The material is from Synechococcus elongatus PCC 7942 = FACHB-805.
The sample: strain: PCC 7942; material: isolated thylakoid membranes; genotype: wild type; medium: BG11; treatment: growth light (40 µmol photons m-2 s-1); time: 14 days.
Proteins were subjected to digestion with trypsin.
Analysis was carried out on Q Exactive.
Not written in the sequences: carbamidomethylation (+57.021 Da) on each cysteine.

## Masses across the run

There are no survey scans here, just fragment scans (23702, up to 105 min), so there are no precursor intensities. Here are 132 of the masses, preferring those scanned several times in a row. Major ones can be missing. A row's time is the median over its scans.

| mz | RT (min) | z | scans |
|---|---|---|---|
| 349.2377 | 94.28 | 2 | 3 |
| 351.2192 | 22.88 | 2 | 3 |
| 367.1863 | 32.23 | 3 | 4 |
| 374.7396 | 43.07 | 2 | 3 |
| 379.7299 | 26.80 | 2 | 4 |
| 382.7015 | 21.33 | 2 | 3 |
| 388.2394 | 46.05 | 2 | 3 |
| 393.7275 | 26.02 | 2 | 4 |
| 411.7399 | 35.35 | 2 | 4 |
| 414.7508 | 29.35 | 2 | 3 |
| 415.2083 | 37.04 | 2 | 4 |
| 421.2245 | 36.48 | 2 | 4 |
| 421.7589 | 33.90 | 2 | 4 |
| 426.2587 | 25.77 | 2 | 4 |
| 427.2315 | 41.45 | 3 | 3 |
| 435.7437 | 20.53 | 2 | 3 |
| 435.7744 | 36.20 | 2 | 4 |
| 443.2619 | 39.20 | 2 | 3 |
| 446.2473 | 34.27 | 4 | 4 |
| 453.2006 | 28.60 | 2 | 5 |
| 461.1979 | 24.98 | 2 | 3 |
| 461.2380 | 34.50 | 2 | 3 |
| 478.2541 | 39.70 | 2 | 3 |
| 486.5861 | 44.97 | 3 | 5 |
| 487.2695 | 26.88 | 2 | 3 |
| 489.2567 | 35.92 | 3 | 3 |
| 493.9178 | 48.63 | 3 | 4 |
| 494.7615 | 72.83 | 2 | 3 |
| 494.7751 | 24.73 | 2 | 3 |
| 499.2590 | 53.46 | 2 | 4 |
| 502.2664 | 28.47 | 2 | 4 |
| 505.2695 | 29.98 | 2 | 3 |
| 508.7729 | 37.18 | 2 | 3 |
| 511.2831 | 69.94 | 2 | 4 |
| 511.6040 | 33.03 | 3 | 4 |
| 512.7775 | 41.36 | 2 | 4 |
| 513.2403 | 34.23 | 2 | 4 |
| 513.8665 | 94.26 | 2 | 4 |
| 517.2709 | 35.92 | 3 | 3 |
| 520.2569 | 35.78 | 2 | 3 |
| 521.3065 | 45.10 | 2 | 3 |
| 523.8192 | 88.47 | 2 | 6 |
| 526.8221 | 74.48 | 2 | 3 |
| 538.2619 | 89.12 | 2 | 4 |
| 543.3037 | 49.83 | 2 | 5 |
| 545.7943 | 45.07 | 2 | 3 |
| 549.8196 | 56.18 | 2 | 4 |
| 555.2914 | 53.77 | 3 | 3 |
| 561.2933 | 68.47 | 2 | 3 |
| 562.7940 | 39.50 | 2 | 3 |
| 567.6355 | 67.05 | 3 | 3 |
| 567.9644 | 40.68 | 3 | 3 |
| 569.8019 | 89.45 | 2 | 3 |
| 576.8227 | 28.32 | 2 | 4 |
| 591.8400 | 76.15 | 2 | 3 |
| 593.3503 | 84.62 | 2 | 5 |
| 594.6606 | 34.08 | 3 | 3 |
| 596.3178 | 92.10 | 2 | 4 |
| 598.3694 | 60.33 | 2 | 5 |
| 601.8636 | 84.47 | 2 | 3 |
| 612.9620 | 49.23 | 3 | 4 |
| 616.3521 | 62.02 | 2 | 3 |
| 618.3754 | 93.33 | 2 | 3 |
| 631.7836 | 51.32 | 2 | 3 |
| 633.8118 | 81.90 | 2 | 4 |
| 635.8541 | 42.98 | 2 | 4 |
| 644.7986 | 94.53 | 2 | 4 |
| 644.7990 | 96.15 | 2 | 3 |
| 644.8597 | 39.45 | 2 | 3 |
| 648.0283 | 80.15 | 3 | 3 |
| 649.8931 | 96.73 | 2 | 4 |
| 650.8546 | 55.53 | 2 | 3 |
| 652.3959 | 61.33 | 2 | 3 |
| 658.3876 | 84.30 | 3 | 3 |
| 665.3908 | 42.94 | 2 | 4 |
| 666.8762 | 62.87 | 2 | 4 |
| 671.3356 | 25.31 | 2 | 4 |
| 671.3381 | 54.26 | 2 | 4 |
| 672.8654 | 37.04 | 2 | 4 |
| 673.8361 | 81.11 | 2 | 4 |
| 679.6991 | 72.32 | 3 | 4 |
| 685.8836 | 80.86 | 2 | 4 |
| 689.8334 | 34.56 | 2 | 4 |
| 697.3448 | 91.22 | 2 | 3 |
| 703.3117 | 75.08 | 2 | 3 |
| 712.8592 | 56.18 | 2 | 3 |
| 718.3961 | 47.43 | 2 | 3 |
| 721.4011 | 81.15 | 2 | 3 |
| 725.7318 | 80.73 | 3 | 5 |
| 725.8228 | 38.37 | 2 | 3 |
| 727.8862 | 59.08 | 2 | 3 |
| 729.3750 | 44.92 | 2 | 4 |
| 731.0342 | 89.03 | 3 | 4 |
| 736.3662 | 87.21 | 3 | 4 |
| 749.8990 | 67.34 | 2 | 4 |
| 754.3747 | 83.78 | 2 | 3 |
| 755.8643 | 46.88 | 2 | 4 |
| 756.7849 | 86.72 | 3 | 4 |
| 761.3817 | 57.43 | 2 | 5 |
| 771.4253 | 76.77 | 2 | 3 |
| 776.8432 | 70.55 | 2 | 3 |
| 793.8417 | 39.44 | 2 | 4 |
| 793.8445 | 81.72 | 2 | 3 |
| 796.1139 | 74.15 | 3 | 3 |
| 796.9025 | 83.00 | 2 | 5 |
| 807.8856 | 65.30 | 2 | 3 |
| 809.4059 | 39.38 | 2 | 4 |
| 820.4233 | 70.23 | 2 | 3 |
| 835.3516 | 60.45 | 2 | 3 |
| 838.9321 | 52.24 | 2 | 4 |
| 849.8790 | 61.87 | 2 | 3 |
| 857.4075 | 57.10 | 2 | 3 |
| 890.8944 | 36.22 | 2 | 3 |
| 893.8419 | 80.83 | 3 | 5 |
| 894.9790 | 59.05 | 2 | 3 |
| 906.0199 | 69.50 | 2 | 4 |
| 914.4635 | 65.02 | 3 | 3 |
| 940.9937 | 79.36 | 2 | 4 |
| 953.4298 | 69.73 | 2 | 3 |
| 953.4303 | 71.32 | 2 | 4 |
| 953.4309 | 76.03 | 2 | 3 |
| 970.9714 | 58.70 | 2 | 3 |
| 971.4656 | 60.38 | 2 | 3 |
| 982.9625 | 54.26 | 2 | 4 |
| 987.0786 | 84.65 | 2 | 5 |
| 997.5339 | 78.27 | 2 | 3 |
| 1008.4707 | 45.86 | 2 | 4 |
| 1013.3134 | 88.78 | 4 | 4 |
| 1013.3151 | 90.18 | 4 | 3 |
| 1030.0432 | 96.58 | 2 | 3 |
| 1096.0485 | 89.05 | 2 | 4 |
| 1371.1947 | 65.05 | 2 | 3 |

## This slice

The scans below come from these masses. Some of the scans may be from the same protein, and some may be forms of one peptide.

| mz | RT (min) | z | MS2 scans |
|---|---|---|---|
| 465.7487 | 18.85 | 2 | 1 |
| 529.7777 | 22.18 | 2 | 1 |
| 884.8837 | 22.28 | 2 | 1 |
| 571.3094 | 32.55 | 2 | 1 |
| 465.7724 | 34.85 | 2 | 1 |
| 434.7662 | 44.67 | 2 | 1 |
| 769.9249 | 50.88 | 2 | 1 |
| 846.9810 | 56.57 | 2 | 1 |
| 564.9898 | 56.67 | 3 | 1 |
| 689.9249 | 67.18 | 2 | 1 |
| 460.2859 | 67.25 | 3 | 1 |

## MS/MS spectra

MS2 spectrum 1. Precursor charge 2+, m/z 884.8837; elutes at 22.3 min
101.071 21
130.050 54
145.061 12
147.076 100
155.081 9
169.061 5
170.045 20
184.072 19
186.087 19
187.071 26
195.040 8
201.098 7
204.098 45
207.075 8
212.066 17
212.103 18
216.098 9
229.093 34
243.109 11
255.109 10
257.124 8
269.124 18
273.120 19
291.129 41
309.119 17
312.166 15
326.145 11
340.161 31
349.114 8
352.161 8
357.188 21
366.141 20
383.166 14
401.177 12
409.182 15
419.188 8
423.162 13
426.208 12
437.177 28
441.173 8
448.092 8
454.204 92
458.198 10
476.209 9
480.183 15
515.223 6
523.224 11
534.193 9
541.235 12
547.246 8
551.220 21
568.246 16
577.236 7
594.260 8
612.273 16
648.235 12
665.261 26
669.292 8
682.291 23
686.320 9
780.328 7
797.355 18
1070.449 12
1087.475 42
Peptide call: NNPGGGANPGGGTGNAGQSGQ
Conf.: secure
Fragment matches: 147.076 -> y_1 +Q, 204.098 -> y_2 +G, 291.129 -> y_3 +S, 419.188 -> y_4 +Q, 476.209 -> y_5 +G, 547.246 -> y_6 +A, 1087.475 -> y_13, 229.093 -> b_2 +NN, 326.145 -> b_3 +P, 383.166 -> b_4 +G, 568.246 -> b_7 +GGA, 682.291 -> b_8 +N, 130.050 -> y_1-NH3, 186.087 -> y_2-H2O, 187.071 -> y_2-NH3, 273.120 -> y_3-H2O, 401.177 -> y_4-H2O, 458.198 -> y_5-H2O, 1070.449 -> y_13-NH3, 212.066 -> b_2-NH3, 309.119 -> b_3-NH3, 366.141 -> b_4-NH3, 423.162 -> b_5-NH3, 480.183 -> b_6-NH3, 551.220 -> b_7-NH3, 665.261 -> b_8-NH3, 201.098 -> a_2, 145.061 -> SG internal, 155.081 -> PG internal, 212.103 -> NP internal, 216.098 -> QS internal, 243.109 -> GAN internal, 257.124 -> AGQ internal, 269.124 -> NPG internal, 340.161 -> GANP internal, 454.204 -> PGGGAN internal, 101.071 -> imm. Q

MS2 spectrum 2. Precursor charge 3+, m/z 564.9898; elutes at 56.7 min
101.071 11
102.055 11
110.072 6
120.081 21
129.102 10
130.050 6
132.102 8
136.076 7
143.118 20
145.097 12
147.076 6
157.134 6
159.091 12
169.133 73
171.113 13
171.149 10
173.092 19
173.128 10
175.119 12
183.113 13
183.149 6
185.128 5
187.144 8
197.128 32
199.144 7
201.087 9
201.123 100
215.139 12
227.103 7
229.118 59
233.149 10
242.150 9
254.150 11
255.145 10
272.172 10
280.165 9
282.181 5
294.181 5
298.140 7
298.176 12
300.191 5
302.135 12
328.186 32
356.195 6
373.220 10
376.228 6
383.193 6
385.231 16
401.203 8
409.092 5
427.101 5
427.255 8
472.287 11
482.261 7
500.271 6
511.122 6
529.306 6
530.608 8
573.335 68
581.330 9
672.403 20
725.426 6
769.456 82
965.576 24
Peptide call: DIVVTAEPVPVTVTPR
Conf.: secure
Fragment matches: 175.119 -> y_1 +R, 272.172 -> y_2 +P, 373.220 -> y_3 +T, 472.287 -> y_4 +V, 573.335 -> y_5 +T, 672.403 -> y_6 +V, 769.456 -> y_7 +P, 385.231 -> y_7²⁺, 965.576 -> y_9 +PV, 229.118 -> b_2 +DI, 328.186 -> b_3 +V, 427.255 -> b_4 +V, 255.145 -> y_2-NH3, 356.195 -> y_3-NH3, 376.228 -> y_7-H2O²⁺, 581.330 -> b_6-H2O, 201.123 -> a_2, 300.191 -> a_3, 145.097 -> TA-CO internal, 169.133 -> PV-CO internal, 171.149 -> VV-CO internal, 173.092 -> TA internal, 197.128 -> PV internal, 199.144 -> VV internal, 201.087 -> AE internal, 227.103 -> EP internal, 280.165 -> PVT-H2O internal, 294.181 -> PVP internal, 298.140 -> AEP internal, 298.176 -> PVT internal, 302.135 -> TAE internal, 401.203 -> VTAE internal, 102.055 -> imm. E

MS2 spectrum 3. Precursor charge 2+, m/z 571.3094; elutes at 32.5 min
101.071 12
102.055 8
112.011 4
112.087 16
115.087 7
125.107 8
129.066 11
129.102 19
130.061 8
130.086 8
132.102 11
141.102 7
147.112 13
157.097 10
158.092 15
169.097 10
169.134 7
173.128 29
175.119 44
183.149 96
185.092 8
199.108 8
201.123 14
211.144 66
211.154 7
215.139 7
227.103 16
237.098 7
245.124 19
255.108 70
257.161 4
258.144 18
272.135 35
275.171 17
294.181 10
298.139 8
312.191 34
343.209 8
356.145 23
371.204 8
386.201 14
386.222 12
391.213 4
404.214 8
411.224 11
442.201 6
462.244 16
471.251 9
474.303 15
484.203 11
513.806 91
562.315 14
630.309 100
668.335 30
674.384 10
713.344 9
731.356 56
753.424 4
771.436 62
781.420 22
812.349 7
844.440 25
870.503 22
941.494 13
Peptide call: LSPLTPEEQK
Conf.: secure
Fragment matches: 147.112 -> y_1 +K, 275.171 -> y_2 +Q, 404.214 -> y_3 +E, 630.309 -> y_5 +PE, 731.356 -> y_6 +T, 844.440 -> y_7 +L, 941.494 -> y_8 +P, 471.251 -> y_8²⁺, 201.123 -> b_2 +LS, 129.102 -> y_1-H2O, 130.086 -> y_1-NH3, 257.161 -> y_2-H2O, 258.144 -> y_2-NH3, 386.201 -> y_3-H2O, 713.344 -> y_6-H2O, 462.244 -> y_8-H2O²⁺, 173.128 -> a_2, 294.181 -> PLT-H2O internal, 312.191 -> PLT internal, 356.145 -> PEE internal, 484.203 -> PEEQ internal, 101.071 -> imm. Q, 102.055 -> imm. E

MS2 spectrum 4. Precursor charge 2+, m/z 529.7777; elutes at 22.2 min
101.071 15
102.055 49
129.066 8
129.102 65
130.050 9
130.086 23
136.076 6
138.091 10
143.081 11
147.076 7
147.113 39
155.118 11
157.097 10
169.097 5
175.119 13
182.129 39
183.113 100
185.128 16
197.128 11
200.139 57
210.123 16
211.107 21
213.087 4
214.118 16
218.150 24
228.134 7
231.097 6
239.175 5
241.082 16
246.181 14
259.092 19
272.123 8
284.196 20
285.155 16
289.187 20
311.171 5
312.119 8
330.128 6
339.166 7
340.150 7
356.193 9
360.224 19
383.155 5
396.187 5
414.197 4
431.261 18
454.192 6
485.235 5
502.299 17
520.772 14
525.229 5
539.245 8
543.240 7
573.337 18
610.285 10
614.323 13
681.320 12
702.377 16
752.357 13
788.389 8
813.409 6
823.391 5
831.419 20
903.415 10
Peptide call: QVEEAAAAAAK
Conf.: secure
Fragment matches: 147.113 -> y_1 +K, 218.150 -> y_2 +A, 289.187 -> y_3 +A, 360.224 -> y_4 +A, 431.261 -> y_5 +A, 502.299 -> y_6 +A, 573.337 -> y_7 +A, 702.377 -> y_8 +E, 831.419 -> y_9 +E, 228.134 -> b_2 +QV, 129.102 -> y_1-H2O, 130.086 -> y_1-NH3, 813.409 -> y_9-H2O, 210.123 -> b_2-H2O, 211.107 -> b_2-NH3, 339.166 -> b_3-H2O, 340.150 -> b_3-NH3, 539.245 -> b_5-H2O, 610.285 -> b_6-H2O, 681.320 -> b_7-H2O, 752.357 -> b_8-H2O, 823.391 -> b_9-H2O, 101.071 -> a_1, 200.139 -> a_2, 520.772 -> precursor-H2O²⁺, 143.081 -> AA internal, 214.118 -> AAA internal, 231.097 -> EE-CO internal, 241.082 -> EE-H2O internal, 259.092 -> EE internal, 272.123 -> EAA internal, 285.155 -> AAAA internal, 312.119 -> EEA-H2O internal, 330.128 -> EEA internal, 102.055 -> imm. E

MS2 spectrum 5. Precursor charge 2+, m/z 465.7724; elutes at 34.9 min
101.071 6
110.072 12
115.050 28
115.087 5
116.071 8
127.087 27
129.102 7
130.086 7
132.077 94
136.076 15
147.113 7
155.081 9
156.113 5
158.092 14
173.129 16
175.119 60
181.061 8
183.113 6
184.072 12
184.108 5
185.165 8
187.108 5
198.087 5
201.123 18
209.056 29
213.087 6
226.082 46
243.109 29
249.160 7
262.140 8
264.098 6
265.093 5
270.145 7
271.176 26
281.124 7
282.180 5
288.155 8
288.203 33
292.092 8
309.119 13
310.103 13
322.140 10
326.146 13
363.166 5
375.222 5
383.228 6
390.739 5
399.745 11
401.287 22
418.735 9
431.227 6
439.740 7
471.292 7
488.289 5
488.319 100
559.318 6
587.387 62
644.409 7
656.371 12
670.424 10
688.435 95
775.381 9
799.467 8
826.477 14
Peptide call: NQTVSLLR
Conf.: secure
Fragment matches: 175.119 -> y_1 +R, 288.203 -> y_2 +L, 401.287 -> y_3 +L, 488.319 -> y_4 +S, 587.387 -> y_5 +V, 688.435 -> y_6 +T, 243.109 -> b_2 +NQ, 158.092 -> y_1-NH3, 271.176 -> y_2-NH3, 471.292 -> y_4-NH3, 670.424 -> y_6-H2O, 799.467 -> y_7-NH3, 399.745 -> y_7-H2O²⁺, 226.082 -> b_2-NH3, 326.146 -> b_3-H2O, 173.129 -> TV-CO internal, 183.113 -> TV-H2O internal, 187.108 -> VS internal, 201.123 -> TV internal, 270.145 -> TVS-H2O internal, 288.155 -> TVS internal, 101.071 -> imm. Q

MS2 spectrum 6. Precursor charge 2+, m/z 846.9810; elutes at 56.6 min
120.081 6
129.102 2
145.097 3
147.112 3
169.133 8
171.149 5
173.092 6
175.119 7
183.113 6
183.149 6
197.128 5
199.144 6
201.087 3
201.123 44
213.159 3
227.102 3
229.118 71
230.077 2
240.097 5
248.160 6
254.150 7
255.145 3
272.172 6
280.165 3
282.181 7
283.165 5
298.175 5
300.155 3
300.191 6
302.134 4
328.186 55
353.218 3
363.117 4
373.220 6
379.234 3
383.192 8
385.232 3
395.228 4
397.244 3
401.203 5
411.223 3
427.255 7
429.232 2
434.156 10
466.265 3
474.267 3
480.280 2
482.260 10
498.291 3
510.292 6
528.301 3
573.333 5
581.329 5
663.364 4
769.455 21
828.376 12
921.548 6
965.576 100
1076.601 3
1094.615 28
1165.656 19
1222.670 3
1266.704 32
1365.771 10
Same neutral mass as scan 2, in a different charge state and at about the same time. Shared peaks include that scan's b_3, b_4, y_1, y_2, y_3, y_5, y_7 and y_9.
Peptide call: DIVVTAEPVPVTVTPR
Conf.: secure
Fragment matches: 175.119 -> y_1 +R, 272.172 -> y_2 +P, 373.220 -> y_3 +T, 573.333 -> y_5 +TV, 769.455 -> y_7 +PV, 965.576 -> y_9 +PV, 1094.615 -> y_10 +E, 1165.656 -> y_11 +A, 1266.704 -> y_12 +T, 1365.771 -> y_13 +V, 229.118 -> b_2 +DI, 328.186 -> b_3 +V, 427.255 -> b_4 +V, 528.301 -> b_5 +T, 255.145 -> y_2-NH3, 1076.601 -> y_10-H2O, 510.292 -> b_5-H2O, 581.329 -> b_6-H2O, 201.123 -> a_2, 300.191 -> a_3, 145.097 -> TA-CO internal, 169.133 -> PV-CO internal, 171.149 -> VV-CO internal, 173.092 -> TA internal, 197.128 -> PV internal, 199.144 -> VV internal, 201.087 -> AE internal, 213.159 -> IV internal, 227.102 -> EP internal, 280.165 -> PVT-H2O internal, 298.175 -> PVT internal, 302.134 -> TAE internal, 397.244 -> VPVT internal, 401.203 -> VTAE internal, 498.291 -> PVTVT internal

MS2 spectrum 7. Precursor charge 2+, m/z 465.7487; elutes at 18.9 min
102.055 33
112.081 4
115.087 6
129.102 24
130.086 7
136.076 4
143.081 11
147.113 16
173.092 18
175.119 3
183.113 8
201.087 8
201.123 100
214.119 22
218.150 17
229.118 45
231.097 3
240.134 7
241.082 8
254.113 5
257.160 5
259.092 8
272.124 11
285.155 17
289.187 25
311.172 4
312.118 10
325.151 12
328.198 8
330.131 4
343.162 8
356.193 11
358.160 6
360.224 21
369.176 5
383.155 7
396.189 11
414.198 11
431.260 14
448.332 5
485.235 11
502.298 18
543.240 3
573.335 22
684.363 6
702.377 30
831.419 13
Against scan 4, the neutral mass is about 128.06 Da lighter. Shared peaks include scan 4's y_2, y_3, y_4, y_5, y_6, y_7, y_8 and y_9.
Peptide call: VEEAAAAAAK
Conf.: secure
Fragment matches: 147.113 -> y_1 +K, 218.150 -> y_2 +A, 289.187 -> y_3 +A, 360.224 -> y_4 +A, 431.260 -> y_5 +A, 502.298 -> y_6 +A, 573.335 -> y_7 +A, 702.377 -> y_8 +E, 831.419 -> y_9 +E, 229.118 -> b_2 +VE, 358.160 -> b_3 +E, 129.102 -> y_1-H2O, 130.086 -> y_1-NH3, 684.363 -> y_8-H2O, 201.123 -> a_2, 115.087 -> AA-CO internal, 143.081 -> AA internal, 173.092 -> EA-CO internal, 201.087 -> EA internal, 214.119 -> AAA internal, 231.097 -> EE-CO internal, 241.082 -> EE-H2O internal, 254.113 -> EAA-H2O internal, 259.092 -> EE internal, 272.124 -> EAA internal, 285.155 -> AAAA internal, 312.118 -> EEA-H2O internal, 330.131 -> EEA internal, 343.162 -> EAAA internal, 102.055 -> imm. E

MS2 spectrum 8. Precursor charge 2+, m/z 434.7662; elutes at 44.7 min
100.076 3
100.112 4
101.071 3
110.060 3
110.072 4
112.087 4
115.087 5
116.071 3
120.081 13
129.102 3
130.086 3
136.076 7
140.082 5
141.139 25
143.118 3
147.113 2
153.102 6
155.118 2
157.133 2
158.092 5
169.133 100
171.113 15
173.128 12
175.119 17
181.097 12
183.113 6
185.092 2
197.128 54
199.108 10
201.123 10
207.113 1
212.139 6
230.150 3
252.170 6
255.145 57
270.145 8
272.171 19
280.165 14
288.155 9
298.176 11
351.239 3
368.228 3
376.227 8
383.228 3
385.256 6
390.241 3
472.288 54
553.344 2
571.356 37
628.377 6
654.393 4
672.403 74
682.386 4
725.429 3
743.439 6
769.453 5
Peptide call: VPTVVTPR
Conf.: favoured
Lower-ranked matches: VPVTVTPR - outside chance
The order of two neighbouring residues is in doubt.
Fragment matches under the best match: 175.119 -> y_1 +R, 272.171 -> y_2 +P, 472.288 -> y_4 +VT, 571.356 -> y_5 +V, 672.403 -> y_6 +T, 769.453 -> y_7 +P, 197.128 -> b_2 +VP, 298.176 -> b_3 +T, 158.092 -> y_1-NH3, 255.145 -> y_2-NH3, 553.344 -> y_5-H2O, 654.393 -> y_6-H2O, 376.227 -> y_7-H2O²⁺, 280.165 -> b_3-H2O, 169.133 -> a_2, 171.113 -> PT-CO internal, 173.128 -> TV-CO internal, 181.097 -> PT-H2O internal, 183.113 -> TV-H2O internal, 199.108 -> PT internal, 201.123 -> TV internal, 112.087 -> imm. R-NH3

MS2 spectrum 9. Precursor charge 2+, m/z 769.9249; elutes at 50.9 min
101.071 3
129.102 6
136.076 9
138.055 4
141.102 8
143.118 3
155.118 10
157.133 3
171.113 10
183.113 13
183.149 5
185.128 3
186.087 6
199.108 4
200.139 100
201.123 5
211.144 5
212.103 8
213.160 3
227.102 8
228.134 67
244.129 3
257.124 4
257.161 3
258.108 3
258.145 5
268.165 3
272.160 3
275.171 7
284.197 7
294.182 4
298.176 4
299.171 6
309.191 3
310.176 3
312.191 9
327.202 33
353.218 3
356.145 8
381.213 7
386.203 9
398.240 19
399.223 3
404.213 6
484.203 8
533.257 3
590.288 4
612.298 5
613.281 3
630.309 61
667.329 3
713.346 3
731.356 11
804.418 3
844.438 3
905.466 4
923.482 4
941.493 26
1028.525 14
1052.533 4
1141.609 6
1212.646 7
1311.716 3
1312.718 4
Against scan 3, the neutral mass is about 397.23 Da heavier. Recurring here: that scan's y_2, y_3, y_5, y_6, y_7 and y_8.
Peptide call: NIVALSPLTPEEQK
Conf.: secure
Fragment matches: 275.171 -> y_2 +QK, 404.213 -> y_3 +E, 533.257 -> y_4 +E, 630.309 -> y_5 +P, 731.356 -> y_6 +T, 844.438 -> y_7 +L, 941.493 -> y_8 +P, 1028.525 -> y_9 +S, 1141.609 -> y_10 +L, 1212.646 -> y_11 +A, 1311.716 -> y_12 +V, 228.134 -> b_2 +NI, 327.202 -> b_3 +V, 398.240 -> b_4 +A, 129.102 -> y_1-H2O, 257.161 -> y_2-H2O, 258.145 -> y_2-NH3, 386.203 -> y_3-H2O, 612.298 -> y_5-H2O, 613.281 -> y_5-NH3, 713.346 -> y_6-H2O, 923.482 -> y_8-H2O, 309.191 -> b_3-H2O, 310.176 -> b_3-NH3, 381.213 -> b_4-NH3, 200.139 -> a_2, 143.118 -> VA-CO internal, 157.133 -> AL-CO internal, 171.113 -> VA internal, 183.113 -> LS-H2O internal, 183.149 -> PL-CO internal, 185.128 -> AL internal, 199.108 -> TP internal, 201.123 -> LS internal, 211.144 -> PL internal, 213.160 -> IV internal, 227.102 -> PE internal, 258.108 -> EQ internal, 272.160 -> ALS internal, 284.197 -> IVA internal, 294.182 -> PLT-H2O internal, 298.176 -> LSP internal, 312.191 -> PLT internal, 356.145 -> PEE internal, 399.223 -> SPLT internal, 484.203 -> PEEQ internal, 667.329 -> PLTPEE internal, 101.071 -> imm. Q, 1312.718 -> y_12 isotope

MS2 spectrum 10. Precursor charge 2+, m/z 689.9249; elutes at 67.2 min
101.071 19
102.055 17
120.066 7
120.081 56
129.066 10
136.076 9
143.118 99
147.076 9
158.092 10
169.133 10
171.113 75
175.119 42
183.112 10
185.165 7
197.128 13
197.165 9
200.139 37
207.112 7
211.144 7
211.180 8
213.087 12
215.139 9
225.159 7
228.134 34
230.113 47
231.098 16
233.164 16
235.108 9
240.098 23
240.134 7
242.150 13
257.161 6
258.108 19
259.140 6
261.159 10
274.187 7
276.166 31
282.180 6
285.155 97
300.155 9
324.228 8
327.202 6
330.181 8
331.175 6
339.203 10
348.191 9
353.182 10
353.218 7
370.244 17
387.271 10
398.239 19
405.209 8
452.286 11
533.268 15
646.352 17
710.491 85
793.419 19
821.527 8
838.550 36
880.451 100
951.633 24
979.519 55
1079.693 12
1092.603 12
Peptide call: GLEQLQPLLLVR
Conf.: secure
Fragment matches: 175.119 -> y_1 +R, 274.187 -> y_2 +V, 387.271 -> y_3 +L, 710.491 -> y_6 +PLL, 838.550 -> y_7 +Q, 951.633 -> y_8 +L, 1079.693 -> y_9 +Q, 171.113 -> b_2 +GL, 300.155 -> b_3 +E, 158.092 -> y_1-NH3, 257.161 -> y_2-NH3, 370.244 -> y_3-NH3, 821.527 -> y_7-NH3, 143.118 -> a_2, 324.228 -> PLL internal, 339.203 -> LQP internal, 452.286 -> LQPL internal, 101.071 -> imm. Q, 102.055 -> imm. E

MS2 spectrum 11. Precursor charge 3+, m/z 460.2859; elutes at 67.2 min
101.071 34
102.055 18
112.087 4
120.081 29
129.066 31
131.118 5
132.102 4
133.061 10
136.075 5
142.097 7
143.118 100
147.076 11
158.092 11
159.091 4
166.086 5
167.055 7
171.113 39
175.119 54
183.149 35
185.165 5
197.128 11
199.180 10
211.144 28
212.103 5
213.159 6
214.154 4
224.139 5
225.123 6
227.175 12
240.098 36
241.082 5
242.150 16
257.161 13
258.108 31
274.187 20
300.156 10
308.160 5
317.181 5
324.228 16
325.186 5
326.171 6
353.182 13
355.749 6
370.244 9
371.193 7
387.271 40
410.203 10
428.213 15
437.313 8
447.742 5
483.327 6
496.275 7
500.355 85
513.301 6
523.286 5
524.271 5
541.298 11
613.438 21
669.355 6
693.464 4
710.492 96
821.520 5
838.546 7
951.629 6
Same neutral mass as scan 10, in a different charge state and at about the same time. Shared peaks include that scan's b_2, b_3, y_1, y_2, y_3, y_6, y_7 and y_8.
Peptide call: GLEQLQPLLLVR
Conf.: secure
Fragment matches: 175.119 -> y_1 +R, 274.187 -> y_2 +V, 387.271 -> y_3 +L, 500.355 -> y_4 +L, 613.438 -> y_5 +L, 710.492 -> y_6 +P, 355.749 -> y_6²⁺, 838.546 -> y_7 +Q, 951.629 -> y_8 +L, 171.113 -> b_2 +GL, 300.156 -> b_3 +E, 428.213 -> b_4 +Q, 541.298 -> b_5 +L, 669.355 -> b_6 +Q, 158.092 -> y_1-NH3, 257.161 -> y_2-NH3, 370.244 -> y_3-NH3, 483.327 -> y_4-NH3, 693.464 -> y_6-NH3, 821.520 -> y_7-NH3, 410.203 -> b_4-H2O, 523.286 -> b_5-H2O, 524.271 -> b_5-NH3, 143.118 -> a_2, 513.301 -> a_5, 183.149 -> PL-CO internal, 185.165 -> LV-CO internal, 199.180 -> LL-CO internal, 211.144 -> PL internal, 213.159 -> LV internal, 214.154 -> QL-CO internal, 227.175 -> LL internal, 240.098 -> EQ-H2O internal, 242.150 -> QL internal, 258.108 -> EQ internal, 324.228 -> PLL internal, 353.182 -> LEQ-H2O internal, 371.193 -> LEQ internal, 437.313 -> PLLL internal, 101.071 -> imm. Q, 102.055 -> imm. E, 112.087 -> imm. R-NH3

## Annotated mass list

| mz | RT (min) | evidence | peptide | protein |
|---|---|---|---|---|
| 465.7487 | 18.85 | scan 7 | VEEAAAAAAK | Type IV pilus assembly protein PilO (Q31KD8) |
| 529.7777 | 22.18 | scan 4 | QVEEAAAAAAK | Type IV pilus assembly protein PilO (Q31KD8) |
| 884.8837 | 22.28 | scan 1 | NNPGGGANPGGGTGNAGQSGQ | Type IV pilus assembly protein PilO (Q31KD8) |
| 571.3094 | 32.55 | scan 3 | LSPLTPEEQK | Type IV pilus assembly protein PilO (Q31KD8) |
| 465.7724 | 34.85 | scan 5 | NQTVSLLR | Type IV pilus assembly protein PilO (Q31KD8) |
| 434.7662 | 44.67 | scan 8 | VPTVVTPR (uncertain) | - |
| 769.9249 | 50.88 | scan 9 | NIVALSPLTPEEQK | Type IV pilus assembly protein PilO (Q31KD8) |
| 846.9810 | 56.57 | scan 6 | DIVVTAEPVPVTVTPR | Type IV pilus assembly protein PilO (Q31KD8) |
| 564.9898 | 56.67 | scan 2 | DIVVTAEPVPVTVTPR | Type IV pilus assembly protein PilO (Q31KD8) |
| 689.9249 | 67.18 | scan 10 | GLEQLQPLLLVR | Type IV pilus assembly protein PilO (Q31KD8) |
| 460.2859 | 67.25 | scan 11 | GLEQLQPLLLVR | Type IV pilus assembly protein PilO (Q31KD8) |

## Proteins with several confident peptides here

- Scans 1, 2, 3, 4, 5, 6, 7, 9, 10 and 11: 8 peptides of Type IV pilus assembly protein PilO (Synpcc7942_2451, Q31KD8). These scans cover residues 168-203 and 219-264 of its 264 residues.